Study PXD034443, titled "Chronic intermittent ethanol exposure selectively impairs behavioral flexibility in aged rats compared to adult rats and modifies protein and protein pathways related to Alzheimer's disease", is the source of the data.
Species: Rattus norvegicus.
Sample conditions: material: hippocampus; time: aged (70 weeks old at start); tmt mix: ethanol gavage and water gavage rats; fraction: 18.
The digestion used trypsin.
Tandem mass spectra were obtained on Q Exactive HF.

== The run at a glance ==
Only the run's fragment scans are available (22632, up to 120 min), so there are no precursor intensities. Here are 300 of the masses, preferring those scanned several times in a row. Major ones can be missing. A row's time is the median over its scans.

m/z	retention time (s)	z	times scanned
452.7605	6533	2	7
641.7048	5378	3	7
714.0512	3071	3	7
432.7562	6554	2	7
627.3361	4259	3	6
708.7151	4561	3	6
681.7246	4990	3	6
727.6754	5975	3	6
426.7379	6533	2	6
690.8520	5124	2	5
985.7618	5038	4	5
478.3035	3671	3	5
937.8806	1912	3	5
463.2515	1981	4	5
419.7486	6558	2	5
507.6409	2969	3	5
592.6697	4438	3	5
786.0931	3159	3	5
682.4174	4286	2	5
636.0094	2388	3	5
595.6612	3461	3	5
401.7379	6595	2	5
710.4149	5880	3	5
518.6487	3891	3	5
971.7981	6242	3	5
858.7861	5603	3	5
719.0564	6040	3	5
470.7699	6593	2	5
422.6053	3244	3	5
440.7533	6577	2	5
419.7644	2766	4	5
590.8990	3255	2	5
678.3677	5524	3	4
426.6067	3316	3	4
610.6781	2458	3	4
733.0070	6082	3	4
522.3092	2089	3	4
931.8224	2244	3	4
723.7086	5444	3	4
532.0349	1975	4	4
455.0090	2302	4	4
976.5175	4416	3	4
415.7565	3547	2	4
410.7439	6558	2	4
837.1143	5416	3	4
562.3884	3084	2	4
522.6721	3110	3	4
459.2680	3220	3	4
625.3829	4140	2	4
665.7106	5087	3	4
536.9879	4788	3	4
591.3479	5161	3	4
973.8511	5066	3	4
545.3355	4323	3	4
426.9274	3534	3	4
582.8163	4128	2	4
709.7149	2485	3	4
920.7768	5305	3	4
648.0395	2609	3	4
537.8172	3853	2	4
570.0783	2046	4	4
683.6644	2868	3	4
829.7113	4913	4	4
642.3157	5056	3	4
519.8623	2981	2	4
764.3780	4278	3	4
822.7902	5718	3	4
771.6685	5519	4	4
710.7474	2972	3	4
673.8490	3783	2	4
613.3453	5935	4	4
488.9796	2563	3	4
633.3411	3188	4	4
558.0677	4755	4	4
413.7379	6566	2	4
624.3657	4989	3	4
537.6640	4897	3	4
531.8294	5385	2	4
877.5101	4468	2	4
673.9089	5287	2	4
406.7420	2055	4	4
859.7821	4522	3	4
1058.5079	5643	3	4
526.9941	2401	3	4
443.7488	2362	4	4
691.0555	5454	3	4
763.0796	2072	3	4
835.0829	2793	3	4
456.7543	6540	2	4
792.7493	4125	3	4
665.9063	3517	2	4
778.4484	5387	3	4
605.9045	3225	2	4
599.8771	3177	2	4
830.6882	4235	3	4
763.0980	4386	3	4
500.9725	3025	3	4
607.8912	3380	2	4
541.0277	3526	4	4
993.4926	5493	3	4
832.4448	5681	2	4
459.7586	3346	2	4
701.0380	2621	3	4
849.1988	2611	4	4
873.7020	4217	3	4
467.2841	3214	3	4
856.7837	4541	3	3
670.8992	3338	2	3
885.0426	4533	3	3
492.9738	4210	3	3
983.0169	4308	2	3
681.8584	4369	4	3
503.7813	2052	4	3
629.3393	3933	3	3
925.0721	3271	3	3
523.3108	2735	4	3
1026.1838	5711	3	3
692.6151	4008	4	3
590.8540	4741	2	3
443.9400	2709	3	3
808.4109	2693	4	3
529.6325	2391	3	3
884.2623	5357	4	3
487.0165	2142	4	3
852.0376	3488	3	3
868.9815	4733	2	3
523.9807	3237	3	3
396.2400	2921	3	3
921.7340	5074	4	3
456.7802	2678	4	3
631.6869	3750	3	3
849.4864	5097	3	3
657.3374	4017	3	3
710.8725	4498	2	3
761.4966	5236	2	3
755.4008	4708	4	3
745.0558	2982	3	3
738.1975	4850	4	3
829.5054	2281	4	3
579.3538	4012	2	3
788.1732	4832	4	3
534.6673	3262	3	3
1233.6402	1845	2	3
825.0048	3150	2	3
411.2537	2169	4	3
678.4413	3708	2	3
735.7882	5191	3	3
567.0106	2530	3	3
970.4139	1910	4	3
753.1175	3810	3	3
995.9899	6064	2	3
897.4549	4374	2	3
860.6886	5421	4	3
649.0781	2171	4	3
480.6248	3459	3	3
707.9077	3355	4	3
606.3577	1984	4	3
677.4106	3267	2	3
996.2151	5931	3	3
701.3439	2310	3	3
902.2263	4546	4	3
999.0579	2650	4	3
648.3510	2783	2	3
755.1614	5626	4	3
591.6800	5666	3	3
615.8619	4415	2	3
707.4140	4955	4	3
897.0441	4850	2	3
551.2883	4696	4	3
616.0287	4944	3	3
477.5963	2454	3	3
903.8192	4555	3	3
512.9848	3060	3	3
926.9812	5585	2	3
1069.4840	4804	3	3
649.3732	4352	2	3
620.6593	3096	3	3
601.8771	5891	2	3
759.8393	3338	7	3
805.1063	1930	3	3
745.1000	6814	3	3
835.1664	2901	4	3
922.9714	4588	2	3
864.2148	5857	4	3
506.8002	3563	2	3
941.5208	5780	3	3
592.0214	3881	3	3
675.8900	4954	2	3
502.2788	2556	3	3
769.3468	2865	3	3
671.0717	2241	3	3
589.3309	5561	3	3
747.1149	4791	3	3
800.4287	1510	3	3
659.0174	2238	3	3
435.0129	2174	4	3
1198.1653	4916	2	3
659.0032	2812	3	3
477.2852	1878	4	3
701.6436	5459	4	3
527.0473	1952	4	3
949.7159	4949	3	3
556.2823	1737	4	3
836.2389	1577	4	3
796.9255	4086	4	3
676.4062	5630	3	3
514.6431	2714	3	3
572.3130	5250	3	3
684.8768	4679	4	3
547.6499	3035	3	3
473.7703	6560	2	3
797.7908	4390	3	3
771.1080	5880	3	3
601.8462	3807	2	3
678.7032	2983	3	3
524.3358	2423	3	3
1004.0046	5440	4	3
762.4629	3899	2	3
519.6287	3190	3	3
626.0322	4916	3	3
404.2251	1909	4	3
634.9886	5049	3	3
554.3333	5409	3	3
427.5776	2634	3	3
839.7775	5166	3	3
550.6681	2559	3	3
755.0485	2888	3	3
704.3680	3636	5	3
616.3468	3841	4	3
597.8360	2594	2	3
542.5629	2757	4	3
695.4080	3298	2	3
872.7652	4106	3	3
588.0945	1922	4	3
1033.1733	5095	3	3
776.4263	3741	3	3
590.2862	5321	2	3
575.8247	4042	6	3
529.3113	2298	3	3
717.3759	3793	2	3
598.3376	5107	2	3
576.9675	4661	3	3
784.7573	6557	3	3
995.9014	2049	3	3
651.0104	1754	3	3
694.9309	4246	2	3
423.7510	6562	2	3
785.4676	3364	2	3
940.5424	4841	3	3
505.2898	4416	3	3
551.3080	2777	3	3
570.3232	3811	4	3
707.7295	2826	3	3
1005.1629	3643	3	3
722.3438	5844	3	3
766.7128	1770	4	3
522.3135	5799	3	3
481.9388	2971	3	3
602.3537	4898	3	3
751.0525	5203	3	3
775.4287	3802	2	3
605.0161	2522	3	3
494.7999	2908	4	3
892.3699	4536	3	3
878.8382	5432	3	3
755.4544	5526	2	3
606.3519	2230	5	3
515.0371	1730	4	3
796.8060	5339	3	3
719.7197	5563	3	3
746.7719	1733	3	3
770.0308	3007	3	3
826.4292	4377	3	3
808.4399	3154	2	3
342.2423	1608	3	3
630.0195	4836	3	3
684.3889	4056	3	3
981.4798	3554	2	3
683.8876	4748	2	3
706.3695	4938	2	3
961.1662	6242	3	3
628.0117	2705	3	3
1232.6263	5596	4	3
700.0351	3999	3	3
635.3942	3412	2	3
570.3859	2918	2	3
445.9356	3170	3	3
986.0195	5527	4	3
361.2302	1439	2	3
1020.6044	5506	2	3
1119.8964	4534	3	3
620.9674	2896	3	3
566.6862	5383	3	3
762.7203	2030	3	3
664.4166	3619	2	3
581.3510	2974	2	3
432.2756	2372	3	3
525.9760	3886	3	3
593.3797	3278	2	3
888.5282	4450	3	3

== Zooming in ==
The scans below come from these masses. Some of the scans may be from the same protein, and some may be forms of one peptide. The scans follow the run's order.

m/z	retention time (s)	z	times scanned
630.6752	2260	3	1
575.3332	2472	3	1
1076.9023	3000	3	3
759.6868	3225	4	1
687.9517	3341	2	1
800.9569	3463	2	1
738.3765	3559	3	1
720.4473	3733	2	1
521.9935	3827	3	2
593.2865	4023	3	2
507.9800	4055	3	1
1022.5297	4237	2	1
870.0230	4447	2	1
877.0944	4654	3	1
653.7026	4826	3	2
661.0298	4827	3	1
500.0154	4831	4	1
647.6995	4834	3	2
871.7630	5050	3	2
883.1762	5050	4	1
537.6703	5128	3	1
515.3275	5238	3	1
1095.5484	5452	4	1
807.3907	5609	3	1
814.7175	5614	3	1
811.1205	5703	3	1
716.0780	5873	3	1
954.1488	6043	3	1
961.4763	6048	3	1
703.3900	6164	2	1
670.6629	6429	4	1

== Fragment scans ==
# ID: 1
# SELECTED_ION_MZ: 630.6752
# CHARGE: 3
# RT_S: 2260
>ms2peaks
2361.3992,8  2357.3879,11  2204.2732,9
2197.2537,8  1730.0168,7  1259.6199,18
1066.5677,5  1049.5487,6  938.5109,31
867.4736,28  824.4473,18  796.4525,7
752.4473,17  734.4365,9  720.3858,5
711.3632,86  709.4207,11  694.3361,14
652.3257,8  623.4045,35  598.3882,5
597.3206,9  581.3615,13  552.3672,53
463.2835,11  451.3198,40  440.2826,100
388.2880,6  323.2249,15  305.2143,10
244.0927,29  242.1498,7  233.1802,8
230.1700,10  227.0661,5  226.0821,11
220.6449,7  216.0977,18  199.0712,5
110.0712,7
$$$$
Possible sequences: {"[+304.2071]-NEYLQADEATK[+304.2071]": "99%"}
Protein: E3 ubiquitin-protein ligase RNF14 (Rnf14, A6J3G1)
Ion assignments: b3+ (711.3632) | y2+ (552.3672) | y1+ (451.3198) | y3+ (623.4045) | y6+ (938.5109) | y5+ (867.4736) | b4+ (824.4473) | y4+ (752.4473) | b3-NH3+ (694.3361) | tag ion (305.2143) | y4-H2O+ (734.4365) | a4+ (796.4525) | LQ internal (242.1498) | y7-NH3+ (1049.5487) | y7+ (1066.5677)

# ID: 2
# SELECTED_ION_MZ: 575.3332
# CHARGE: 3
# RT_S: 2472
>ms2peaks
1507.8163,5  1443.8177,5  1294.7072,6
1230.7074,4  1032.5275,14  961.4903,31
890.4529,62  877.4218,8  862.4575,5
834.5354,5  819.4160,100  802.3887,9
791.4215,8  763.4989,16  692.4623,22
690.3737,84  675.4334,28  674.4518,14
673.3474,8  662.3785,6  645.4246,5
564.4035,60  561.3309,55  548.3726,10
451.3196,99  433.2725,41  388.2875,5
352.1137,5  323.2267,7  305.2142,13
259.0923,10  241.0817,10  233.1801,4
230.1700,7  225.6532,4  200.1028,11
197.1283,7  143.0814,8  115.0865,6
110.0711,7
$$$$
Possible sequences: {"[+304.2071]-QQEEAAAQLK[+304.2071]": "99%"}
Protein: UPF2, regulator of nonsense mediated mRNA decay (Upf2, A0ABK0L3P4)
Ion assignments: b4+ (819.4160) | y1+ (451.3196) | b3+ (690.3737) | b5+ (890.4529) | y2+ (564.4035) | b2+ (561.3309) | b1+ (433.2725) | b6+ (961.4903) | y3-NH3+ (675.4334) | y3+ (692.4623) | y4+ (763.4989) | b7+ (1032.5275) | y3-H2O+ (674.4518) | tag ion (305.2142) | AQ internal (200.1028) | EE-H2O internal (241.0817) | EE internal (259.0923) | b4-NH3+ (802.3887) | b3-NH3+ (673.3474) | a4+ (791.4215) | AA internal (143.0814) | AA-CO internal (115.0865) | a3+ (662.3785) | y5+ (834.5354) | a5+ (862.4575)

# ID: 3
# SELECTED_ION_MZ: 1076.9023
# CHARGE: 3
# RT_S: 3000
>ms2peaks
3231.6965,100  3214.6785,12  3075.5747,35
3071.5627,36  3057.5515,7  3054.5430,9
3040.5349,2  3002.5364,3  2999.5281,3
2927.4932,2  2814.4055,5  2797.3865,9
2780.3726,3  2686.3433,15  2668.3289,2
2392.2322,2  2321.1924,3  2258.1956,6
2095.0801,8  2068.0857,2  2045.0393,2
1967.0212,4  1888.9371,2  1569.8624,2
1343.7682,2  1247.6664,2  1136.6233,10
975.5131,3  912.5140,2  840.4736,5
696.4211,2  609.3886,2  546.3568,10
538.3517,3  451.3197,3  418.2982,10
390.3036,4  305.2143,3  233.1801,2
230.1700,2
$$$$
Possible sequences: unknown

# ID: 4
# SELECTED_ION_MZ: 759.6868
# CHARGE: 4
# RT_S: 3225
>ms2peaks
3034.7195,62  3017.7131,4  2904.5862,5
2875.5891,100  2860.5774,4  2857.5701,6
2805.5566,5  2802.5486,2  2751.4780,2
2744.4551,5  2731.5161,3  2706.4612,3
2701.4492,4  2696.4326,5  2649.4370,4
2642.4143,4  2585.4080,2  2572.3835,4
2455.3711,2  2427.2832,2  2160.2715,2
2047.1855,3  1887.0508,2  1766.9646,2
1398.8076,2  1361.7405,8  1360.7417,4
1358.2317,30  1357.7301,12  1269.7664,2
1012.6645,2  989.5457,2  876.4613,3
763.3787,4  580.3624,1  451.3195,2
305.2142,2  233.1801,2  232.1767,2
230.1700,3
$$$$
Possible sequences: {"[+304.2071]-AEEELLSK[+304.2071]EEQEK[+304.2071]EK[+304.2071]": "90%"}
Protein: MAP7 domain-containing protein 2 (Map7d2, D4A4L4)
Ion assignments: b4+ (763.3787) | y9+ (2047.1855) | b5+ (876.4613) | b6+ (989.5457) | y1+ (451.3195) | tag ion (305.2142) | b10+ (1766.9646) | y10+ (2160.2715) | b14+ (2585.4080) | y5+ (1269.7664) | y3+ (1012.6645) | y6+ (1398.8076) | y2+ (580.3624)

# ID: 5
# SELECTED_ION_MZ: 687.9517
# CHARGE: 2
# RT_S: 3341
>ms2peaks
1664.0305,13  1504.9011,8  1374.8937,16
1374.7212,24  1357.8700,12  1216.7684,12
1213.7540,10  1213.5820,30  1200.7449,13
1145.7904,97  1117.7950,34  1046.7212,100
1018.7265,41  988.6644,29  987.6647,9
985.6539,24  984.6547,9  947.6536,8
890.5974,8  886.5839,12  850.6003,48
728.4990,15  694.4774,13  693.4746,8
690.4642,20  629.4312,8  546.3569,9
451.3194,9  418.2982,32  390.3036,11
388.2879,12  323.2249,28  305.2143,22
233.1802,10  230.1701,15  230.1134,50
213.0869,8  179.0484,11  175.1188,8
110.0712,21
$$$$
Possible sequences: {"[+304.2071]-IK[+304.2071]PVVPN": "95%"}
Protein: MAP7 domain-containing protein 2 (Map7d2, D4A4L4)
Ion assignments: b4+ (1046.7212) | b5+ (1145.7904) | y2+ (230.1134) | b2+ (850.6003) | a4+ (1018.7265) | a5+ (1117.7950) | b1+ (418.2982) | tag ion (305.2143) | p+ (1374.8937) | K[+304.2071]PVV internal (728.4990) | a1+ (390.3036) | y2-NH3+ (213.0869) | K[+304.2071]PV internal (629.4312) | b3+ (947.6536)

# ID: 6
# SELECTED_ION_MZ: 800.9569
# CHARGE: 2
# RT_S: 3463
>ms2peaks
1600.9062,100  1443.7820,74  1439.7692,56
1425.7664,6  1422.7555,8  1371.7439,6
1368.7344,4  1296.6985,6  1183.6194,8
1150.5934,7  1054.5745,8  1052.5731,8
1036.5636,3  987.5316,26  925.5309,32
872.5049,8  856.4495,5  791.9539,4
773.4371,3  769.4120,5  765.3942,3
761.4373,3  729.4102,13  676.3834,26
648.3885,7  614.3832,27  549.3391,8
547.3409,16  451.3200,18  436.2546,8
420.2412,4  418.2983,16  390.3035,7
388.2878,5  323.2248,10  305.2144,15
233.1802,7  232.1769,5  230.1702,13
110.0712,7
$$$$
Possible sequences: {"[+304.2071]-MLPVSGTC[+57.0215]K[+304.2071]": "90%"}
Protein: THUMP domain containing 1 (AABR07005588.1, A0ABK0LET2)
Ion assignments: p+ (1600.9062) | y1+ (451.3200) | tag ion (305.2144) | y7+ (1052.5731) | b2+ (549.3391) | b1+ (436.2546) | b8+ (1150.5934) | y5+ (856.4495) | p-H2O++ (791.9539)

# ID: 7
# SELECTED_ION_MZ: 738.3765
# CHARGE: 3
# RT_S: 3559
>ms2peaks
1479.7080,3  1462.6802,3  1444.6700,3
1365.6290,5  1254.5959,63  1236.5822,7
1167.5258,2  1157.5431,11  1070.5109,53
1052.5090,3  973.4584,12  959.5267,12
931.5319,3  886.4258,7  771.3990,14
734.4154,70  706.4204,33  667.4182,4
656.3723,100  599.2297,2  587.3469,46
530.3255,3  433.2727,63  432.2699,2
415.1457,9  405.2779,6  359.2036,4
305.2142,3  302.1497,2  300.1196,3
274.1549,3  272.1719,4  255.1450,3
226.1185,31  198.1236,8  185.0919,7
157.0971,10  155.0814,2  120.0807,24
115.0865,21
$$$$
Possible sequences: {"[+304.2071]-QPGFPQPSPSDDPSLSPR": "99%"}
Protein: Protein phosphatase 1 regulatory subunit 14A (Ppp1r14a, Q99MC0)
Ion assignments: y6+ (656.3723) | b4+ (734.4154) | b1+ (433.2727) | y12+ (1254.5959) | y10+ (1070.5109) | b3+ (587.3469) | a4+ (706.4204) | PQ internal (226.1185) | immonium F (120.0807) | y7+ (771.3990) | y9+ (973.4584) | b6+ (959.5267) | y11+ (1157.5431) | PS-CO internal (157.0971) | PSDD internal (415.1457) | PQ-CO internal (198.1236) | y8+ (886.4258) | PS internal (185.0919) | y12-H2O+ (1236.5822) | a1+ (405.2779) | y13-NH3+ (1365.6290) | y3+ (359.2036) | y2+ (272.1719) | b2+ (530.3255) | y10-H2O+ (1052.5090) | tag ion (305.2142) | y14+ (1479.7080) | y2-NH3+ (255.1450) | a6+ (931.5319) | PSD internal (300.1196) | y14-NH3+ (1462.6802) | PSPSDD internal (599.2297) | PGF internal (302.1497) | PG internal (155.0814)

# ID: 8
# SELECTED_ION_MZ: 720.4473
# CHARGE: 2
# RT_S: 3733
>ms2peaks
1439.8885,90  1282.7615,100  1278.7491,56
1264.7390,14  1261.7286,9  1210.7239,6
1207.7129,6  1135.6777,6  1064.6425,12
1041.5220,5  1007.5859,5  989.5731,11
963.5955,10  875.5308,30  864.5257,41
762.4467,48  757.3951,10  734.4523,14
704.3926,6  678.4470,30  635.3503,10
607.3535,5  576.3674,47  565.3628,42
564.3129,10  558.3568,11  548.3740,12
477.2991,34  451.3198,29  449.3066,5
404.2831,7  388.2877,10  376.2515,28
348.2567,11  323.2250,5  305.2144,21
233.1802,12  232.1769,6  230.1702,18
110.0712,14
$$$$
Possible sequences: {"[+304.2071]-ATVWINK[+304.2071]": "99%"}
Protein: N-acylneuraminate-9-phosphatase (Nanp, Q5M969)
Ion assignments: p+ (1439.8885) | b4+ (762.4467) | b3+ (576.3674) | y2+ (565.3628) | y4+ (864.5257) | b2+ (477.2991) | b5+ (875.5308) | y3+ (678.4470) | y1+ (451.3198) | b1+ (376.2515) | tag ion (305.2144) | a4+ (734.4523) | y6+ (1064.6425) | a3+ (548.3740) | a1+ (348.2567) | b6+ (989.5731) | b3-H2O+ (558.3568) | y5+ (963.5955) | a2+ (449.3066)

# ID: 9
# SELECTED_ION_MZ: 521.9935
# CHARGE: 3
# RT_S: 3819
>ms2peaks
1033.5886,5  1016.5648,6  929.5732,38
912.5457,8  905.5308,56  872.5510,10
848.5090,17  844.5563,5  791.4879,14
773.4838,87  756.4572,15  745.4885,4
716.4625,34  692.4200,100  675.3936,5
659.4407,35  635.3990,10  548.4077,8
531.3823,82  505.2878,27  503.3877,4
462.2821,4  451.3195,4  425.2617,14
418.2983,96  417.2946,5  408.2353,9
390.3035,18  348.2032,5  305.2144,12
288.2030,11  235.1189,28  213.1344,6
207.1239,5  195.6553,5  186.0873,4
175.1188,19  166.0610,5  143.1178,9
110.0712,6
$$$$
Possible sequences: {"[+304.2071]-ILQGGVGIPHIR": "99%"}
Protein: Casein kinase I isoform alpha (Csnk1a1, P97633)
Ion assignments: y6+ (692.4200) | b1+ (418.2983) | b5+ (773.4838) | b2+ (531.3823) | y9+ (905.5308) | b7+ (929.5732) | b3+ (659.4407) | b4+ (716.4625) | PH internal (235.1189) | y4-NH3+ (505.2878) | y1+ (175.1188) | a1+ (390.3035) | y8+ (848.5090) | b5-NH3+ (756.4572) | y3+ (425.2617) | y7+ (791.4879) | tag ion (305.2144) | y2+ (288.2030) | b6+ (872.5510) | y5+ (635.3990) | y3-NH3+ (408.2353) | b7-NH3+ (912.5457) | y3++ (213.1344) | immonium H (110.0712) | y10-NH3+ (1016.5648) | y6-NH3+ (675.3936) | PH-CO internal (207.1239) | IPH internal (348.2032) | y10+ (1033.5886) | a6+ (844.5563) | a5+ (745.4885) | QG internal (186.0873) | a2+ (503.3877)

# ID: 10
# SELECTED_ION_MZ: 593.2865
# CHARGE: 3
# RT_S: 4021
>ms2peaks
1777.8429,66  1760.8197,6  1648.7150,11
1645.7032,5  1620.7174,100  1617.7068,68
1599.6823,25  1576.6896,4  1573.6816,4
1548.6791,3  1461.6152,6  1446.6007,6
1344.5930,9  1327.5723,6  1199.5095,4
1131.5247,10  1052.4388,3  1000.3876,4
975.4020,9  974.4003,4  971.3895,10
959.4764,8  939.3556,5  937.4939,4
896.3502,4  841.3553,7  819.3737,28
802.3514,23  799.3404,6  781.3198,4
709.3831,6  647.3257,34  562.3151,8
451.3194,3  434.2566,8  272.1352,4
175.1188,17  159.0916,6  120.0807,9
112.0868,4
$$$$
Possible sequences: {"[+304.2071]-EQFLDGDAWTNR with a sodium ion in place of a proton (+21.982 Da) (unlocalised)": "90%"}
Protein: Calreticulin (Calr, P18418)
Ion assignments: p+ (1777.8429) | y5+ (647.3257) | y7+ (819.3737) | y7-NH3+ (802.3514) | y1+ (175.1188) | b7+ (1131.5247) | y11+ (1344.5930) | immonium F (120.0807) | b2+ (562.3151) | b1+ (434.2566) | b5+ (959.4764) | immonium W (159.0916) | b3+ (709.3831) | y11-NH3+ (1327.5723) | y8-NH3+ (939.3556) | immonium R-NH3 (112.0868) | y2-NH3+ (272.1352) | y10-NH3+ (1199.5095) | y9-NH3+ (1052.4388)

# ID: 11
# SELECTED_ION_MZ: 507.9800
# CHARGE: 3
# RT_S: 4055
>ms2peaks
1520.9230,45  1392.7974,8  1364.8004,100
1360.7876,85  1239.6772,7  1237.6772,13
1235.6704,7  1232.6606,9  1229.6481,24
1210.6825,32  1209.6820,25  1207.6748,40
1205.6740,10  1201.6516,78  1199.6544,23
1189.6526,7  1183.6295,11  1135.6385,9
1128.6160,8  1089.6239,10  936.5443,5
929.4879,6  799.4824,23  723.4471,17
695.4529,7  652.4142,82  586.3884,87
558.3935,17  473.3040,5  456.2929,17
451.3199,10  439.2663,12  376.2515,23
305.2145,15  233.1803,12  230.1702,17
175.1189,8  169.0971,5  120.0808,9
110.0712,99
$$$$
Possible sequences: {"[+304.2071]-APLHFPVPAIR": "99%"}
Protein: Autophagy related 2B (Atg2b, F1MAF8)
Ion assignments: immonium H (110.0712) | b3+ (586.3884) | y6+ (652.4142) | b1+ (376.2515) | y7+ (799.4824) | y4+ (456.2929) | a3+ (558.3935) | b4+ (723.4471) | tag ion (305.2145) | y4-NH3+ (439.2663) | immonium F (120.0808) | y1+ (175.1189) | a4+ (695.4529) | y8+ (936.5443) | b2+ (473.3040)

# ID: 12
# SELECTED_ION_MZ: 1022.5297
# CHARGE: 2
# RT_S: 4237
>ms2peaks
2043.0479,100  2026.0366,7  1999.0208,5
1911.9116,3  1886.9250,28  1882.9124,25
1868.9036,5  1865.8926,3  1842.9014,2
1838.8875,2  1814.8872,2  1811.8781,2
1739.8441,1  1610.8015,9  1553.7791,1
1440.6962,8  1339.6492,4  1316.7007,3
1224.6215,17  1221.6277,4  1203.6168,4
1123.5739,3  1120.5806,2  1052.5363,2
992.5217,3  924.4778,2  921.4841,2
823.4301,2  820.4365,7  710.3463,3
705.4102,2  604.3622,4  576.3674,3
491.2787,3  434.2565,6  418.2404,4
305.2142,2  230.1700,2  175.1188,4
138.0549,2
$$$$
Possible sequences: {"[+304.2071]-EGITDTAQTIYETAAR": "99%"}
Protein: Autophagy related 2B (Atg2b, F1MAF8)
Ion assignments: y11+ (1224.6215) | y15+ (1610.8015) | y13+ (1440.6962) | b5+ (820.4365) | b1+ (434.2565) | b3+ (604.3622) | y4+ (418.2404) | y1+ (175.1188) | b9-H2O+ (1203.6168) | b9+ (1221.6277) | y12+ (1339.6492) | b7+ (992.5217) | b2+ (491.2787) | y10+ (1123.5739) | y6+ (710.3463) | a3+ (576.3674) | b10-H2O+ (1316.7007) | y8+ (924.4778) | b8+ (1120.5806) | b6+ (921.4841) | y9+ (1052.5363) | b4+ (705.4102) | y7+ (823.4301) | tag ion (305.2142) | y14+ (1553.7791)

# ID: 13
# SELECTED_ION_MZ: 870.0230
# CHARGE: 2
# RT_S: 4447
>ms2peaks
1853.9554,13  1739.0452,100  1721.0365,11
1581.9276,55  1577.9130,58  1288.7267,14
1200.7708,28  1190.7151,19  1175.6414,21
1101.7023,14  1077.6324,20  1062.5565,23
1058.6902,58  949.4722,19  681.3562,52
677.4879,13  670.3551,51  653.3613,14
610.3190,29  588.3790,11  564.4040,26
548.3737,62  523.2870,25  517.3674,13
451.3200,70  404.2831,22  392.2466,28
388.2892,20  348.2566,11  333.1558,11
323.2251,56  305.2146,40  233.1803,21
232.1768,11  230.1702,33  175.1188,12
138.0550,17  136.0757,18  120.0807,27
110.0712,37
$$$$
Possible sequences: {"[+304.2071]-SMSAPGNLLLK[+304.2071]": "99%"}
Protein: Calcium/calmodulin-dependent protein kinase kinase 1 (Camkk1, P97756)
Ion assignments: p+ (1739.0452) | y1+ (451.3200) | y7+ (1058.6902) | b4+ (681.3562) | tag ion (305.2146) | b3+ (610.3190) | b1+ (392.2466) | y2+ (564.4040) | b2+ (523.2870) | b8+ (1062.5565) | b9+ (1175.6414) | b7+ (949.4722) | b10+ (1288.7267) | a4+ (653.3613) | y3+ (677.4879)

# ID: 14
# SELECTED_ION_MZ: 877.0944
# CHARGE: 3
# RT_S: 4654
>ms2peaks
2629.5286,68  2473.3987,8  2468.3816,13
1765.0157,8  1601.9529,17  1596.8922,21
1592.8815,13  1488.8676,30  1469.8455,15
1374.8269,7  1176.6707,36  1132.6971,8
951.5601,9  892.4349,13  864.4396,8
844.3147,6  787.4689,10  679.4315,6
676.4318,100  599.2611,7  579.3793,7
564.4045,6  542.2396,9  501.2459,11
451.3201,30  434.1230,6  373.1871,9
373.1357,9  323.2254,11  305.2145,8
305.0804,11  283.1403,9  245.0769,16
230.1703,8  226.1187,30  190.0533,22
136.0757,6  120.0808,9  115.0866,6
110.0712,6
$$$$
Possible sequences: {"[+42.0106]-M[+15.9949]DEQPQGMQGPPVPQFQPQK[+304.2071]": "99%"}
Protein: Serine/threonine-protein kinase Nek7 (Nek7, D3ZBE5)
Ion assignments: y3+ (676.4318) | y7+ (1176.6707) | QP internal (226.1187) | y1+ (451.3201) | b1+ (190.0533) | DE internal (245.0769) | y10+ (1469.8455) | PQFQ internal (501.2459) | b2+ (305.0804) | y4-NH3+ (787.4689) | immonium F (120.0808) | DEQ internal (373.1357) | PQF internal (373.1871) | PQG internal (283.1403) | y5+ (951.5601) | PQGMQ internal (542.2396) | tag ion (305.2145) | y2+ (579.3793) | PQGMQG internal (599.2611) | b3+ (434.1230) | b7+ (844.3147)

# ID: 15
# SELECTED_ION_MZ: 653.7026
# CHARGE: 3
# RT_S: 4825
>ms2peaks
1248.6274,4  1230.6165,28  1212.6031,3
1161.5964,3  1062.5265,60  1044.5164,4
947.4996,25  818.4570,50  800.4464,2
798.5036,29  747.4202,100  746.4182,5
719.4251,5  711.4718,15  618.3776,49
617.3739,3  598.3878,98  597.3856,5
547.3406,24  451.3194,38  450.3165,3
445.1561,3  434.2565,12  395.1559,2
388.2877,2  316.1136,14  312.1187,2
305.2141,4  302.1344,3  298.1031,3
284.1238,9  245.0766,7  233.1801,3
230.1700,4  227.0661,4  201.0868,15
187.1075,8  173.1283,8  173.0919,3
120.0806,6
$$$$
Possible sequences: {"[+304.2071]-ELAEAEDVSIFK[+304.2071]": "99%"}
Protein: ATP synthase F(0) complex subunit e, mitochondrial (Atp5me, P29419)
Ion assignments: b4+ (747.4202) | y2+ (598.3878) | b7+ (1062.5265) | b5+ (818.4570) | b3+ (618.3776) | y1+ (451.3194) | y4+ (798.5036) | b9-H2O+ (1230.6165) | b6+ (947.4996) | b2+ (547.3406) | y3+ (711.4718) | AE internal (201.0868) | AED internal (316.1136) | b1+ (434.2565) | DVS-H2O internal (284.1238) | VS internal (187.1075) | ED internal (245.0766) | immonium F (120.0806) | a4+ (719.4251) | ED-H2O internal (227.0661) | b9+ (1248.6274) | tag ion (305.2141) | b7-H2O+ (1044.5164) | b8+ (1161.5964) | AE-CO internal (173.0919) | EAED internal (445.1561) | DVS internal (302.1344) | AED-H2O internal (298.1031) | b5-H2O+ (800.4464)

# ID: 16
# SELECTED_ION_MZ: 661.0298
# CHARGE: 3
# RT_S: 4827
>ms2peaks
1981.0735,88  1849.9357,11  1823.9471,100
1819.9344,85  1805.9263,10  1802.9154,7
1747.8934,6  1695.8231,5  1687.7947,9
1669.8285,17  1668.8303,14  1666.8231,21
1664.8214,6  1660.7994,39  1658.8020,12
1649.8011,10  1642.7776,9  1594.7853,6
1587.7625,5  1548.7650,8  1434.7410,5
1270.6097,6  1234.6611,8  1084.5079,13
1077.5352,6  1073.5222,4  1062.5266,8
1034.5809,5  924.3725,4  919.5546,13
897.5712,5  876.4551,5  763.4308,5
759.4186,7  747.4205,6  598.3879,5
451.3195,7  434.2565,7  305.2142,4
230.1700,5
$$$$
Possible sequences: {"[+304.2071]-ELAEAEDVSIFK[+304.2071] and a sodium ion in place of a proton (+21.982 Da), position not fixed by the fragments": "40%"}
Protein: ATP synthase F(0) complex subunit e, mitochondrial (Atp5me, P29419), if the peptide is right
Ion assignments: p+ (1981.0735) | b7+ (1084.5079) | y8+ (1234.6611) | y1+ (451.3195) | b1+ (434.2565) | b4+ (747.4205) | b9+ (1270.6097) | y10+ (1434.7410) | y5+ (897.5712) | y2+ (598.3879) | y6+ (1034.5809) | tag ion (305.2142)

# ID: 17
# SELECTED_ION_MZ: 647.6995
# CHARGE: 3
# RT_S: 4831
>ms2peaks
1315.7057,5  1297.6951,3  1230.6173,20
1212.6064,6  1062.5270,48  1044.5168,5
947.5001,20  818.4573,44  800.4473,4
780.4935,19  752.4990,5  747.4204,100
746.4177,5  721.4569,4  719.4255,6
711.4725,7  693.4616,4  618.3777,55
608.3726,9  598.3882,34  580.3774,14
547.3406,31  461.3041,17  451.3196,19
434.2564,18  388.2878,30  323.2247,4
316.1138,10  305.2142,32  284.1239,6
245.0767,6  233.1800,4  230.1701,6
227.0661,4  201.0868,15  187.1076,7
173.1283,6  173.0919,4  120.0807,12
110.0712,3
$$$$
Against scan 15, this peptide measures about 18.01 Da lighter. Shared peaks include that scan's b3+, b4+, b5+, b6+, b7+, y1+, y2+ and y3+. Moved by the same mass: that scan's b9+ to 1230.6173, y4+ to 780.4935.
Possible sequences: {"[+304.2071]-ELAEAEDVS[-18.0106]IFK[+304.2071]": "90%"}
Protein: ATP synthase F(0) complex subunit e, mitochondrial (Atp5me, P29419)
Ion assignments: b4+ (747.4204) | b3+ (618.3777) | b7+ (1062.5270) | b5+ (818.4573) | y2+ (598.3882) | tag ion (305.2142) | b2+ (547.3406) | b6+ (947.5001) | b9+ (1230.6173) | y1+ (451.3196) | y4+ (780.4935) | b1+ (434.2564) | AE internal (201.0868) | y2-H2O+ (580.3774) | immonium F (120.0807) | AED internal (316.1138) | y3+ (711.4725) | a4+ (719.4255) | ED internal (245.0767) | b9-H2O+ (1212.6064) | DVS[-18.0106] internal (284.1239) | b7-H2O+ (1044.5168) | y3-H2O+ (693.4616) | ED-H2O internal (227.0661) | AE-CO internal (173.0919) | b5-H2O+ (800.4473)

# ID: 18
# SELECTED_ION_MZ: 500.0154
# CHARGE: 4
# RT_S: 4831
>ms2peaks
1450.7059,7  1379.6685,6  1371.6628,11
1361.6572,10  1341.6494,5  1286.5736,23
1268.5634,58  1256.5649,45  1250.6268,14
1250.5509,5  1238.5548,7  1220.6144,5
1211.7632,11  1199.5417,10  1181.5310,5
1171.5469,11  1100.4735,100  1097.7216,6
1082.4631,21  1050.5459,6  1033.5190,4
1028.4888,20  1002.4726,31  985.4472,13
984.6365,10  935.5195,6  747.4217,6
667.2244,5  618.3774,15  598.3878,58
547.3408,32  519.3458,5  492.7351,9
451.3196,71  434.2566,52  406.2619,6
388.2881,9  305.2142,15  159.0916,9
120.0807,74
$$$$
Relative to scan 15, this peptide measures about 37.95 Da heavier. Shared peaks include scan 15's b1+, b2+, b3+, b4+, y1+ and y2+. Shifted by that mass: that scan's b6+ to 985.4472, b7+ to 1100.4735, b8+ to 1199.5417, b9+ to 1286.5736.
Possible sequences: {"[+304.2071]-ELAEAEDVSIFK[+304.2071], carrying a calcium ion in place of two protons (+37.947 Da) at an undetermined site": "90%"}
Protein: ATP synthase F(0) complex subunit e, mitochondrial (Atp5me, P29419)
Ion assignments: b7+ (1100.4735) | immonium F (120.0807) | y1+ (451.3196) | y2+ (598.3878) | b9-H2O+ (1268.5634) | b1+ (434.2566) | b2+ (547.3408) | b9+ (1286.5736) | b7-H2O+ (1082.4631) | tag ion (305.2142) | b3+ (618.3774) | y8+ (1250.6268) | b6+ (985.4472) | a8+ (1171.5469) | b8+ (1199.5417) | y9-H2O+ (1361.6572) | y10+ (1450.7059) | b4+ (747.4217) | a1+ (406.2619) | y9+ (1379.6685) | b8-H2O+ (1181.5310) | a2+ (519.3458)

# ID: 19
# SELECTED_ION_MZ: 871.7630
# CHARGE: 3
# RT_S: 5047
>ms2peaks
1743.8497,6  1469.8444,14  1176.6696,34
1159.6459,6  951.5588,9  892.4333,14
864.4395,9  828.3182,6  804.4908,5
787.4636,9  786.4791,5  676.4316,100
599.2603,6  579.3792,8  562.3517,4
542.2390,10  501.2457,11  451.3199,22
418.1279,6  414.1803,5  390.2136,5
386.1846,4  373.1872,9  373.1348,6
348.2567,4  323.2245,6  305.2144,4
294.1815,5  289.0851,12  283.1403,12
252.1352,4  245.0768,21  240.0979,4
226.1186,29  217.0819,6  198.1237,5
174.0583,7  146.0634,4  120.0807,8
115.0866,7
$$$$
Relative to scan 14, the neutral mass is about 15.99 Da lighter. Shared peaks include scan 14's y1+, y2+, y3+, y5+, y7+ and y10+. Shifted by that mass: scan 14's b1+ to 174.0583, b2+ to 289.0851, b3+ to 418.1279, b7+ to 828.3182.
Possible sequences: {"[+42.0106]-MDEQPQGMQGPPVPQFQPQK[+304.2071]": "99%"}
Protein: Serine/threonine-protein kinase Nek7 (Nek7, D3ZBE5)
Ion assignments: y3+ (676.4316) | y7+ (1176.6696) | QP internal (226.1186) | y1+ (451.3199) | DE internal (245.0768) | y10+ (1469.8444) | b2+ (289.0851) | PQG internal (283.1403) | PQFQ internal (501.2457) | PQGMQ internal (542.2390) | y4-NH3+ (787.4636) | PQF internal (373.1872) | y5+ (951.5588) | immonium F (120.0807) | y2+ (579.3792) | b1+ (174.0583) | b3+ (418.1279) | PQGMQG internal (599.2603) | DE-CO internal (217.0819) | DEQ internal (373.1348) | b7+ (828.3182) | y7-NH3+ (1159.6459) | PQGM internal (414.1803) | QP-CO internal (198.1237) | y4-H2O+ (786.4791) | y4+ (804.4908) | PPV internal (294.1815) | GPP internal (252.1352) | a1+ (146.0634) | y2-NH3+ (562.3517) | tag ion (305.2144)

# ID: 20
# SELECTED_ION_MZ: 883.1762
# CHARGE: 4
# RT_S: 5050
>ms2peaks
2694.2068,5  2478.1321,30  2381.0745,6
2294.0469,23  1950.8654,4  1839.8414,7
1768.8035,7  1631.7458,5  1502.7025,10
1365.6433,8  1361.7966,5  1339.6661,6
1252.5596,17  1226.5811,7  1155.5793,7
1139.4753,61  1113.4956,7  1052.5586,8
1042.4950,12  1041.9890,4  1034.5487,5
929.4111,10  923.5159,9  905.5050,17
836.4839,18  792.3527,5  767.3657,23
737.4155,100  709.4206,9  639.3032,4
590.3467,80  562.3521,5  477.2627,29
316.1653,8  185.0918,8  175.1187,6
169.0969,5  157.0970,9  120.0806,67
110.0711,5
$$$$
Possible sequences: {"[+304.2071]-GDIFVSEPSPDLEAHEHLLPC[+57.0215]DQMFWR": "99%"}
Protein: Tectonin beta-propeller repeat-containing protein 1 (Tecpr1, Q3ZBA0)
Ion assignments: b4+ (737.4155) | b3+ (590.3467) | immonium F (120.0806) | y8+ (1139.4753) | y20+ (2478.1321) | b2+ (477.2627) | y18+ (2294.0469) | y5+ (767.3657) | b5+ (836.4839) | b6-H2O+ (905.5050) | y9+ (1252.5596) | y11+ (1502.7025) | b6+ (923.5159) | PS-CO internal (157.0970) | a4+ (709.4206) | b7+ (1052.5586) | y10+ (1365.6433) | PS internal (185.0918) | y14+ (1839.8414) | y13+ (1768.8035) | y19+ (2381.0745) | y1+ (175.1187) | immonium H (110.0711) | y12+ (1631.7458) | b7-H2O+ (1034.5487) | a3+ (562.3521) | y22+ (2694.2068) | y4+ (639.3032) | y15-H2O+ (1950.8654)

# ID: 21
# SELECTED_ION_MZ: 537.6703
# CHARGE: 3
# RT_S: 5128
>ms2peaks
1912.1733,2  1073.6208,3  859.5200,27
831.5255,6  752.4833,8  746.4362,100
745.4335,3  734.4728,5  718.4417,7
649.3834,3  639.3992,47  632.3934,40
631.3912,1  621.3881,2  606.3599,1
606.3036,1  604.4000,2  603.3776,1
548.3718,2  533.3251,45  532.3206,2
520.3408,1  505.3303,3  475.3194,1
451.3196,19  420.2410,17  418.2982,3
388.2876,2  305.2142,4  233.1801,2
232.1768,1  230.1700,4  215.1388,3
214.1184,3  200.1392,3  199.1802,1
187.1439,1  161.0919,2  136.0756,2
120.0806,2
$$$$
Possible sequences: {"[+304.2071]-DIVNLLTSK[+304.2071]": "99%"}
Protein: ATP-binding cassette sub-family B member 6 (Abcb6, O70595)
Ion assignments: b4+ (746.4362) | y3+ (639.3992) | b2+ (533.3251) | b3+ (632.3934) | b5+ (859.5200) | y1+ (451.3196) | b1+ (420.2410) | y4+ (752.4833) | a4+ (718.4417) | a5+ (831.5255) | y4-H2O+ (734.4728) | tag ion (305.2142) | a2+ (505.3303) | VN internal (214.1184) | LT internal (215.1388) | a3+ (604.4000) | y3-H2O+ (621.3881) | LT-CO internal (187.1439) | y2-H2O+ (520.3408)

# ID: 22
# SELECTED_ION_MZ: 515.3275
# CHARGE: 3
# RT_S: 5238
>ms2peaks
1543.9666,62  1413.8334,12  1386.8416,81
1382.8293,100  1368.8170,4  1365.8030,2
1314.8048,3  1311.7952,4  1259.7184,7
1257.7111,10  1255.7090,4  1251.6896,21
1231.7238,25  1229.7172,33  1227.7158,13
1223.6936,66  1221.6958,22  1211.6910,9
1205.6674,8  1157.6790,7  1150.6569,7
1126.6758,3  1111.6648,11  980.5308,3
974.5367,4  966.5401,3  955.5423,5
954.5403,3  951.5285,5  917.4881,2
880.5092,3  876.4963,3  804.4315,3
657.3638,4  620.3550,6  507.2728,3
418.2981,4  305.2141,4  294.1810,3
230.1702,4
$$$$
Possible sequences: {"[+304.2071]-LLRVVERAGAR": "25%"}
Protein: Protein FAM246A-like (LOC120095536, A0A8I6AW96), if the peptide is right
Ion assignments: p+ (1543.9666) | tag ion (305.2141) | b1+ (418.2981) | y10+ (1126.6758)

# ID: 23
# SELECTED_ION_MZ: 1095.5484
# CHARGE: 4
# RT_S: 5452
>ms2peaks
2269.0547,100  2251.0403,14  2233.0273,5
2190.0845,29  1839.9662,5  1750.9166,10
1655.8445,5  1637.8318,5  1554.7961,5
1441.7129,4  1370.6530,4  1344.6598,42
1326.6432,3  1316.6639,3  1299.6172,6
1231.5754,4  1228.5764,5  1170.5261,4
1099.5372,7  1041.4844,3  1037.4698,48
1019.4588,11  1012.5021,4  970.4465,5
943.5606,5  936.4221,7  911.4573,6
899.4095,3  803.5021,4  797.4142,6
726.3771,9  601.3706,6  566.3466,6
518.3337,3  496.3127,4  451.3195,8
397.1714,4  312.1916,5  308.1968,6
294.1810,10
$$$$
Possible sequences: {"[+304.2071]-DGESENTPPLPLTLAASIPPSDTGTATAAAESTNAC[+57.0215]DK[+304.2071]": "99%"}
Protein: MAP7 domain-containing protein 2 (Map7d2, D4A4L4)
Ion assignments: y20+ (2269.0547) | b7+ (1037.4698) | b10+ (1344.6598) | p++ (2190.0845) | y20-H2O+ (2251.0403) | b7-H2O+ (1019.4588) | b14-H2O+ (1750.9166) | PLT-H2O internal (294.1810) | y3+ (726.3771) | y1+ (451.3195) | b6+ (936.4221) | y7+ (1099.5372) | y2+ (566.3466) | y4+ (797.4142) | PPL internal (308.1968) | y9+ (1299.6172) | y5+ (911.4573) | b13+ (1655.8445) | y8+ (1228.5764) | b12+ (1554.7961) | PLT internal (312.1916) | b15+ (1839.9662) | b13-H2O+ (1637.8318) | y10+ (1370.6530) | y6+ (1012.5021) | PPSD internal (397.1714) | b9+ (1231.5754) | PLTLA internal (496.3127) | b11+ (1441.7129) | a10+ (1316.6639) | b10-H2O+ (1326.6432) | PPLPL internal (518.3337)

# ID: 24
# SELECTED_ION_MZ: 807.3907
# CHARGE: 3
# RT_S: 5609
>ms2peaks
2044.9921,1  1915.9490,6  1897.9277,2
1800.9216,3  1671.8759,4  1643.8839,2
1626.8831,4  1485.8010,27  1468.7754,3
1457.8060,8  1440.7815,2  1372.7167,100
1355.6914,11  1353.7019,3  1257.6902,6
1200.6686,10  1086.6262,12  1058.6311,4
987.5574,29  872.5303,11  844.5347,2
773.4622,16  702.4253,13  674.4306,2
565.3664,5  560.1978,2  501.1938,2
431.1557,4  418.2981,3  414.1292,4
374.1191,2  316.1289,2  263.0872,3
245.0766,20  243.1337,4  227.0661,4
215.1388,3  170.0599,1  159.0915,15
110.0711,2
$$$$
Possible sequences: {"[+304.2071]-LFHAVDVNGDIWEDEIED": "99%"}
Protein: E3 ubiquitin-protein ligase RNF14 (Rnf14, A6J3G1)
Ion assignments: b10+ (1372.7167) | b6+ (987.5574) | b11+ (1485.8010) | y2-H2O+ (245.0766) | b4+ (773.4622) | immonium W (159.0915) | b3+ (702.4253) | b7+ (1086.6262) | b5+ (872.5303) | b10-NH3+ (1355.6914) | b8+ (1200.6686) | a11+ (1457.8060) | b14+ (1915.9490) | b9+ (1257.6902) | b2+ (565.3664) | b12+ (1671.8759) | EI internal (243.1337) | a7+ (1058.6311) | WED internal (431.1557) | b13+ (1800.9216) | EI-CO internal (215.1388) | b11-NH3+ (1468.7754) | y2+ (263.0872) | b1+ (418.2981) | immonium H (110.0711) | WE internal (316.1289) | b14-H2O+ (1897.9277) | a3+ (674.4306) | EDE internal (374.1191) | a5+ (844.5347) | WEDE internal (560.1978) | a12+ (1643.8839) | b15+ (2044.9921)

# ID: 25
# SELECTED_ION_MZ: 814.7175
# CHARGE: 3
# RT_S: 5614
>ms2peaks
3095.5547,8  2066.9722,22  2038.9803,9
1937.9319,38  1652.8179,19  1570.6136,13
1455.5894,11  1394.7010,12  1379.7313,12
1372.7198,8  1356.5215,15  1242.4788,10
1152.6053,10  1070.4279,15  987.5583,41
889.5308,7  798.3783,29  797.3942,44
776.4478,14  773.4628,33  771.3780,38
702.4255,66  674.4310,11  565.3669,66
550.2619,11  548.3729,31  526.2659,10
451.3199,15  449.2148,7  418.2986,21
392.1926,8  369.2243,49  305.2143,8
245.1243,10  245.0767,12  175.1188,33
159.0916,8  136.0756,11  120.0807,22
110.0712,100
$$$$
Compared with scan 24, this peptide measures about 21.98 Da heavier. Shared peaks include that scan's b1+, b2+, b3+, b4+ and b6+. Moved by the same mass: scan 24's b10+ to 1394.7010, b14+ to 1937.9319, b15+ to 2066.9722.
Possible sequences: {"[+304.2071]-LFHAVDVNGDIWEDEIED with a sodium ion in place of a proton (+21.982 Da); the site is not settled": "90%"}
Protein: E3 ubiquitin-protein ligase RNF14 (Rnf14, A6J3G1)
Ion assignments: immonium H (110.0712) | b3+ (702.4255) | b2+ (565.3669) | b6+ (987.5583) | b14+ (1937.9319) | b4+ (773.4628) | immonium F (120.0807) | b15+ (2066.9722) | b1+ (418.2986) | y11+ (1356.5215) | y13+ (1570.6136) | b10+ (1394.7010) | y2-H2O+ (245.0767) | a3+ (674.4310) | y12+ (1455.5894) | y10+ (1242.4788) | a15+ (2038.9803) | tag ion (305.2143) | immonium W (159.0916)

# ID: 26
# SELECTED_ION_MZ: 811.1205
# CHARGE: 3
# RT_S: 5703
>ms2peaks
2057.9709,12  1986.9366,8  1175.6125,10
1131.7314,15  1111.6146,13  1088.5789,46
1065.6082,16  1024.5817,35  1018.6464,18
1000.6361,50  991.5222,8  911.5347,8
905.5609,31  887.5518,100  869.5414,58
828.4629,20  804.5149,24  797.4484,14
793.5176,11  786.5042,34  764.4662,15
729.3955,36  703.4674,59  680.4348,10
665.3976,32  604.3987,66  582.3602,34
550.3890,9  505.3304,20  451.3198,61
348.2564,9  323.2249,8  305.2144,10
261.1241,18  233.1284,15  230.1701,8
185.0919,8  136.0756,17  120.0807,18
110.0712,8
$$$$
Possible sequences: none found

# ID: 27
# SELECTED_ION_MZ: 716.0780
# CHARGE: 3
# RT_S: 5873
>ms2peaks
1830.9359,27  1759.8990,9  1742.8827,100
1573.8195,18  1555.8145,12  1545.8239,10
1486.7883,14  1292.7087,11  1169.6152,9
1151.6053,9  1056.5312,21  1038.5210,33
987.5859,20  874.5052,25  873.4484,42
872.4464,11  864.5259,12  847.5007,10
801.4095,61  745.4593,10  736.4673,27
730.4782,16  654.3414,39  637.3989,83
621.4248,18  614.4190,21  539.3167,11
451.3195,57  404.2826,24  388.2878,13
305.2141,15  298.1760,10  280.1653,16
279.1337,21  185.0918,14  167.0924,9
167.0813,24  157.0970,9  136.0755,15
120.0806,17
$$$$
Possible sequences: {"[+304.2071]-YADFAPSLLQVWK[+304.2071]": "99%"}
Protein: UPF2, regulator of nonsense mediated mRNA decay (Upf2, A0ABK0L3P4)
Ion assignments: y2+ (637.3989) | b4+ (801.4095) | y1+ (451.3195) | b3+ (654.3414) | b7-H2O+ (1038.5210) | y3+ (736.4673) | PS-H2O internal (167.0813) | b7+ (1056.5312) | immonium F (120.0806) | PSL-H2O internal (280.1653) | tag ion (305.2141) | immonium Y (136.0755) | PS internal (185.0918) | y4+ (864.5259) | b5+ (872.4464) | b2+ (539.3167) | PSL internal (298.1760) | y4-NH3+ (847.5007) | b8+ (1169.6152) | PS-CO internal (157.0970) | b8-H2O+ (1151.6053)

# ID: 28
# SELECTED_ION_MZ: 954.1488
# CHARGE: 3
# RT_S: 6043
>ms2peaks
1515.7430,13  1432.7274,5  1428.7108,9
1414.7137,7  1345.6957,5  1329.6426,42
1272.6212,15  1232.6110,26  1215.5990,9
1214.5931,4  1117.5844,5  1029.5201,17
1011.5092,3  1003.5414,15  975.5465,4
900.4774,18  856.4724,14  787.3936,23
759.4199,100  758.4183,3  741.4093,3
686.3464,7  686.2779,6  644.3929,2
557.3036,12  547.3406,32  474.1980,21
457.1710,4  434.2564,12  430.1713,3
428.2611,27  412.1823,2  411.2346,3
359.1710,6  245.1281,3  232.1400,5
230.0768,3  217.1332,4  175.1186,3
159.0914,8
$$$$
Possible sequences: {"[+304.2071]-ELPDPFNDLSVGGWEITEEPVGR": "99%"}
Protein: Tectonin beta-propeller repeat-containing protein 1 (Tecpr1, Q3ZBA0)
Ion assignments: b4+ (759.4199) | y12+ (1329.6426) | b2+ (547.3406) | y4+ (428.2611) | b8+ (1232.6110) | y7+ (787.3936) | DPFN internal (474.1980) | y8+ (900.4774) | y9+ (1029.5201) | b6+ (1003.5414) | y11+ (1272.6212) | b5+ (856.4724) | y14+ (1515.7430) | y5+ (557.3036) | b1+ (434.2564) | y13+ (1428.7108) | y10+ (1215.5990) | immonium W (159.0914) | b10-H2O+ (1414.7137) | y6+ (686.3464) | PFN internal (359.1710) | PDPFND internal (686.2779) | b9+ (1345.6957) | y2+ (232.1400) | b10+ (1432.7274) | b7+ (1117.5844) | a6+ (975.5465) | PF-CO internal (217.1332) | b8-H2O+ (1214.5931) | b4-H2O+ (741.4093) | y4-NH3+ (411.2346) | y1+ (175.1186) | ND internal (230.0768) | GGWE internal (430.1713) | PF internal (245.1281) | y9-H2O+ (1011.5092) | b3+ (644.3929)

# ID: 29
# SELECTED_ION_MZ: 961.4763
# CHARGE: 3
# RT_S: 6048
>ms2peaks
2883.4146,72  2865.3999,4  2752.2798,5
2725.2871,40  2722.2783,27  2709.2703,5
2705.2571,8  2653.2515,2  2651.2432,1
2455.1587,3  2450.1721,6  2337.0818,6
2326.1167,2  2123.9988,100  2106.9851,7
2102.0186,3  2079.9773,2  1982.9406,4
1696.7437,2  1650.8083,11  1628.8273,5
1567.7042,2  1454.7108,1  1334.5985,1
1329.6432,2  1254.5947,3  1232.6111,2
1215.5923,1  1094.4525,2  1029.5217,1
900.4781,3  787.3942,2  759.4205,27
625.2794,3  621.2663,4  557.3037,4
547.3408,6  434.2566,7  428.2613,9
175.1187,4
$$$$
Relative to scan 28, this peptide measures about 21.98 Da heavier. The peaks in common include scan 28's y1+, y4+, y5+, y7+, y8+, y9+, y10+ and y12+. Shifted by that mass: scan 28's b8+ to 1254.5947, b10+ to 1454.7108.
Possible sequences: {"[+304.2071]-ELPDPFNDLSVGGWEITEEPVGR, carrying a sodium ion in place of a proton (+21.982 Da) at an undetermined site": "90%"}
Protein: Tectonin beta-propeller repeat-containing protein 1 (Tecpr1, Q3ZBA0)
Ion assignments: y19+ (2123.9988) | b4+ (759.4205) | b13-NH3+ (1650.8083) | y4+ (428.2613) | b1+ (434.2566) | y19-NH3+ (2106.9851) | b2+ (547.3408) | y15+ (1628.8273) | y5+ (557.3037) | b15+ (1982.9406) | y1+ (175.1187) | b19+ (2455.1587) | y8+ (900.4781) | b8+ (1254.5947) | y12+ (1329.6432) | y7+ (787.3942) | b18+ (2326.1167) | b10+ (1454.7108) | y10+ (1215.5923) | y9+ (1029.5217)

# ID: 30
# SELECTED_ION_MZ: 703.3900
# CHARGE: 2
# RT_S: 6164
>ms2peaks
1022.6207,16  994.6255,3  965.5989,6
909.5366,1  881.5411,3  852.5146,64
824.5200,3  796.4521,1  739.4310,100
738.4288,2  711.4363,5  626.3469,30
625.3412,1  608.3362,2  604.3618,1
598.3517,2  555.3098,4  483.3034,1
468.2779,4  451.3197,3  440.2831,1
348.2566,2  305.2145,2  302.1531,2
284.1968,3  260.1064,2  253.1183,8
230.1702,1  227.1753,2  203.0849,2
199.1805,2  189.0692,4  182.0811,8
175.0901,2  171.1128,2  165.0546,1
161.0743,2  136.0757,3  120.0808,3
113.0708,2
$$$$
Possible sequences: {"[+304.2071]-YSALILGMAY": "99%"}
Protein: ATP synthase F(0) complex subunit e, mitochondrial (Atp5me, P29419)
Ion assignments: b4+ (739.4310) | b5+ (852.5146) | b3+ (626.3469) | b7+ (1022.6207) | y1+ (182.0811) | y2+ (253.1183) | b6+ (965.5989) | a4+ (711.4363) | b1+ (468.2779) | GM internal (189.0692) | b2+ (555.3098) | a7+ (994.6255) | a5+ (824.5200) | immonium Y (136.0757) | ILG internal (284.1968) | GM-CO internal (161.0743) | b3-H2O+ (608.3362) | MA-CO internal (175.0901) | MA internal (203.0849) | GMA internal (260.1064) | LI internal (227.1753) | LI-CO internal (199.1805) | LGM internal (302.1531) | tag ion (305.2145) | LG internal (171.1128) | a3+ (598.3517) | a1+ (440.2831)

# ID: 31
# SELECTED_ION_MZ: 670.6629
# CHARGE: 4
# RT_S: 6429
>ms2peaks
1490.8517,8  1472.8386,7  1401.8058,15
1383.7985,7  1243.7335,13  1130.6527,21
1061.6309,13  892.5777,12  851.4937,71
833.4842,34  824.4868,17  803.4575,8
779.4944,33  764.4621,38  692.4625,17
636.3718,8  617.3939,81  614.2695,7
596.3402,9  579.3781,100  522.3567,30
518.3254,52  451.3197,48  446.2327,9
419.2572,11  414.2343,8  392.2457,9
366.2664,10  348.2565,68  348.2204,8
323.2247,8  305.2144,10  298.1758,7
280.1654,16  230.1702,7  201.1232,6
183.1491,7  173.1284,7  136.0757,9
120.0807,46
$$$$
Possible sequences: {"[+304.2071]-NVVFSPLSISAALAILSLGAK[+304.2071]": "99%"}
Protein: Serine protease inhibitor A3K (Serpina3k, P05545)
Ion assignments: y3+ (579.3781) | b3+ (617.3939) | b5+ (851.4937) | b2+ (518.3254) | y1+ (451.3197) | immonium F (120.0807) | b4+ (764.4621) | b5-H2O+ (833.4842) | y5+ (779.4944) | y2+ (522.3567) | b8-H2O+ (1130.6527) | y4+ (692.4625) | SPL-H2O internal (280.1654) | b11-H2O+ (1401.8058) | b7+ (1061.6309) | b9-H2O+ (1243.7335) | y6+ (892.5777) | b1+ (419.2572) | tag ion (305.2144) | b12+ (1490.8517) | SPL internal (298.1758) | b12-H2O+ (1472.8386) | LS-CO internal (173.1284) | LS internal (201.1232)

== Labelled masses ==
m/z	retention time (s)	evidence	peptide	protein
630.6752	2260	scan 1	[+304.2071]-NEYLQADEATK[+304.2071]	Rnf14
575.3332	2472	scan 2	[+304.2071]-QQEEAAAQLK[+304.2071]	Upf2
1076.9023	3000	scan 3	unlabelled	-
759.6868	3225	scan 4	[+304.2071]-AEEELLSK[+304.2071]EEQEK[+304.2071]EK[+304.2071]	Map7d2
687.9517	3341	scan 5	[+304.2071]-IK[+304.2071]PVVPN	Map7d2
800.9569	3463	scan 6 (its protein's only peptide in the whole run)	[+304.2071]-MLPVSGTC[+57.0215]K[+304.2071]	THUMP domain containing 1 (A0ABK0LET2) (rests on one peptide)
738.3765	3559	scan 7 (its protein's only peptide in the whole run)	[+304.2071]-QPGFPQPSPSDDPSLSPR	Ppp1r14a (rests on one peptide)
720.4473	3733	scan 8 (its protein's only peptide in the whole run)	[+304.2071]-ATVWINK[+304.2071]	Nanp (rests on one peptide)
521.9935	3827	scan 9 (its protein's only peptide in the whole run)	[+304.2071]-ILQGGVGIPHIR	Csnk1a1 (rests on one peptide)
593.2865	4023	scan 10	[+304.2071]-EQFLDGDAWTNR with a sodium ion in place of a proton (+21.982 Da); the site is not settled	Calr
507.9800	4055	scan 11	[+304.2071]-APLHFPVPAIR	Atg2b
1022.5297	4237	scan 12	[+304.2071]-EGITDTAQTIYETAAR	Atg2b
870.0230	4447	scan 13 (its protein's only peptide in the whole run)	[+304.2071]-SMSAPGNLLLK[+304.2071]	Camkk1 (rests on one peptide)
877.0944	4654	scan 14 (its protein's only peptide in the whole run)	[+42.0106]-M[+15.9949]DEQPQGMQGPPVPQFQPQK[+304.2071]	Nek7 (rests on one peptide)
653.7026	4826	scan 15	[+304.2071]-ELAEAEDVSIFK[+304.2071]	Atp5me
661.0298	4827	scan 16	[+304.2071]-ELAEAEDVSIFK[+304.2071] + a sodium ion in place of a proton (+21.982 Da) (site open) (only a guess)	Atp5me, if the peptide is right
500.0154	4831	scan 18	[+304.2071]-ELAEAEDVSIFK[+304.2071] and a calcium ion in place of two protons (+37.947 Da), position not fixed by the fragments	Atp5me
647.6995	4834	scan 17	[+304.2071]-ELAEAEDVS[-18.0106]IFK[+304.2071]	Atp5me
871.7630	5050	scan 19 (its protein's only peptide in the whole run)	[+42.0106]-MDEQPQGMQGPPVPQFQPQK[+304.2071]	Nek7 (rests on one peptide)
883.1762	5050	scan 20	[+304.2071]-GDIFVSEPSPDLEAHEHLLPC[+57.0215]DQMFWR	Tecpr1
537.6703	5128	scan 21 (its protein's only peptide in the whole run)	[+304.2071]-DIVNLLTSK[+304.2071]	Abcb6 (rests on one peptide)
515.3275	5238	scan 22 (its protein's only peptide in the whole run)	[+304.2071]-LLRVVERAGAR (only a guess)	Protein FAM246A-like (A0A8I6AW96), if the peptide is right (rests on one peptide)
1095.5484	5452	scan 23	[+304.2071]-DGESENTPPLPLTLAASIPPSDTGTATAAAESTNAC[+57.0215]DK[+304.2071]	Map7d2
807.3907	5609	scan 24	[+304.2071]-LFHAVDVNGDIWEDEIED	Rnf14
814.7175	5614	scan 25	[+304.2071]-LFHAVDVNGDIWEDEIED + a sodium ion in place of a proton (+21.982 Da) (site open)	Rnf14
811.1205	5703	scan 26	unlabelled	-
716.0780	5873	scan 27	[+304.2071]-YADFAPSLLQVWK[+304.2071]	Upf2
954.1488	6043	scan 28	[+304.2071]-ELPDPFNDLSVGGWEITEEPVGR	Tecpr1
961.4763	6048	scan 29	[+304.2071]-ELPDPFNDLSVGGWEITEEPVGR + a sodium ion in place of a proton (+21.982 Da) (site open)	Tecpr1
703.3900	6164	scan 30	[+304.2071]-YSALILGMAY	Atp5me
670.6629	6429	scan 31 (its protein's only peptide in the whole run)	[+304.2071]-NVVFSPLSISAALAILSLGAK[+304.2071]	Serpina3k (rests on one peptide)

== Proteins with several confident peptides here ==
- Scans 1, 24 and 25: 2 peptides of E3 ubiquitin-protein ligase RNF14 (Rnf14, A6J3G1). These scans cover residues 367-377 and 462-479 of its 479 residues.
- Scans 2 and 27: 2 peptides of UPF2, regulator of nonsense mediated mRNA decay (Upf2, A0ABK0L3P4). These scans cover residues 120-129 and 240-252 of its 1277 residues.
- Scans 4, 5 and 23: 3 peptides of MAP7 domain-containing protein 2 (Map7d2, D4A4L4). These scans cover residues 165-202, 506-520 and 610-616 of its 763 residues.
- Scans 11 and 12: 2 peptides of Autophagy related 2B (Atg2b, F1MAF8). These scans cover residues 1536-1546 and 2000-2015 of its 2076 residues.
- Scans 15, 17, 18 and 30: 2 peptides of ATP synthase F(0) complex subunit e, mitochondrial (Atp5me, P29419). These scans cover residues 16-25 and 60-71 of its 71 residues. Scan 16 may belong here too.
- Scans 20, 28 and 29: 2 peptides of Tectonin beta-propeller repeat-containing protein 1 (Tecpr1, Q3ZBA0). These scans cover residues 186-208 and 743-769 of its 1166 residues.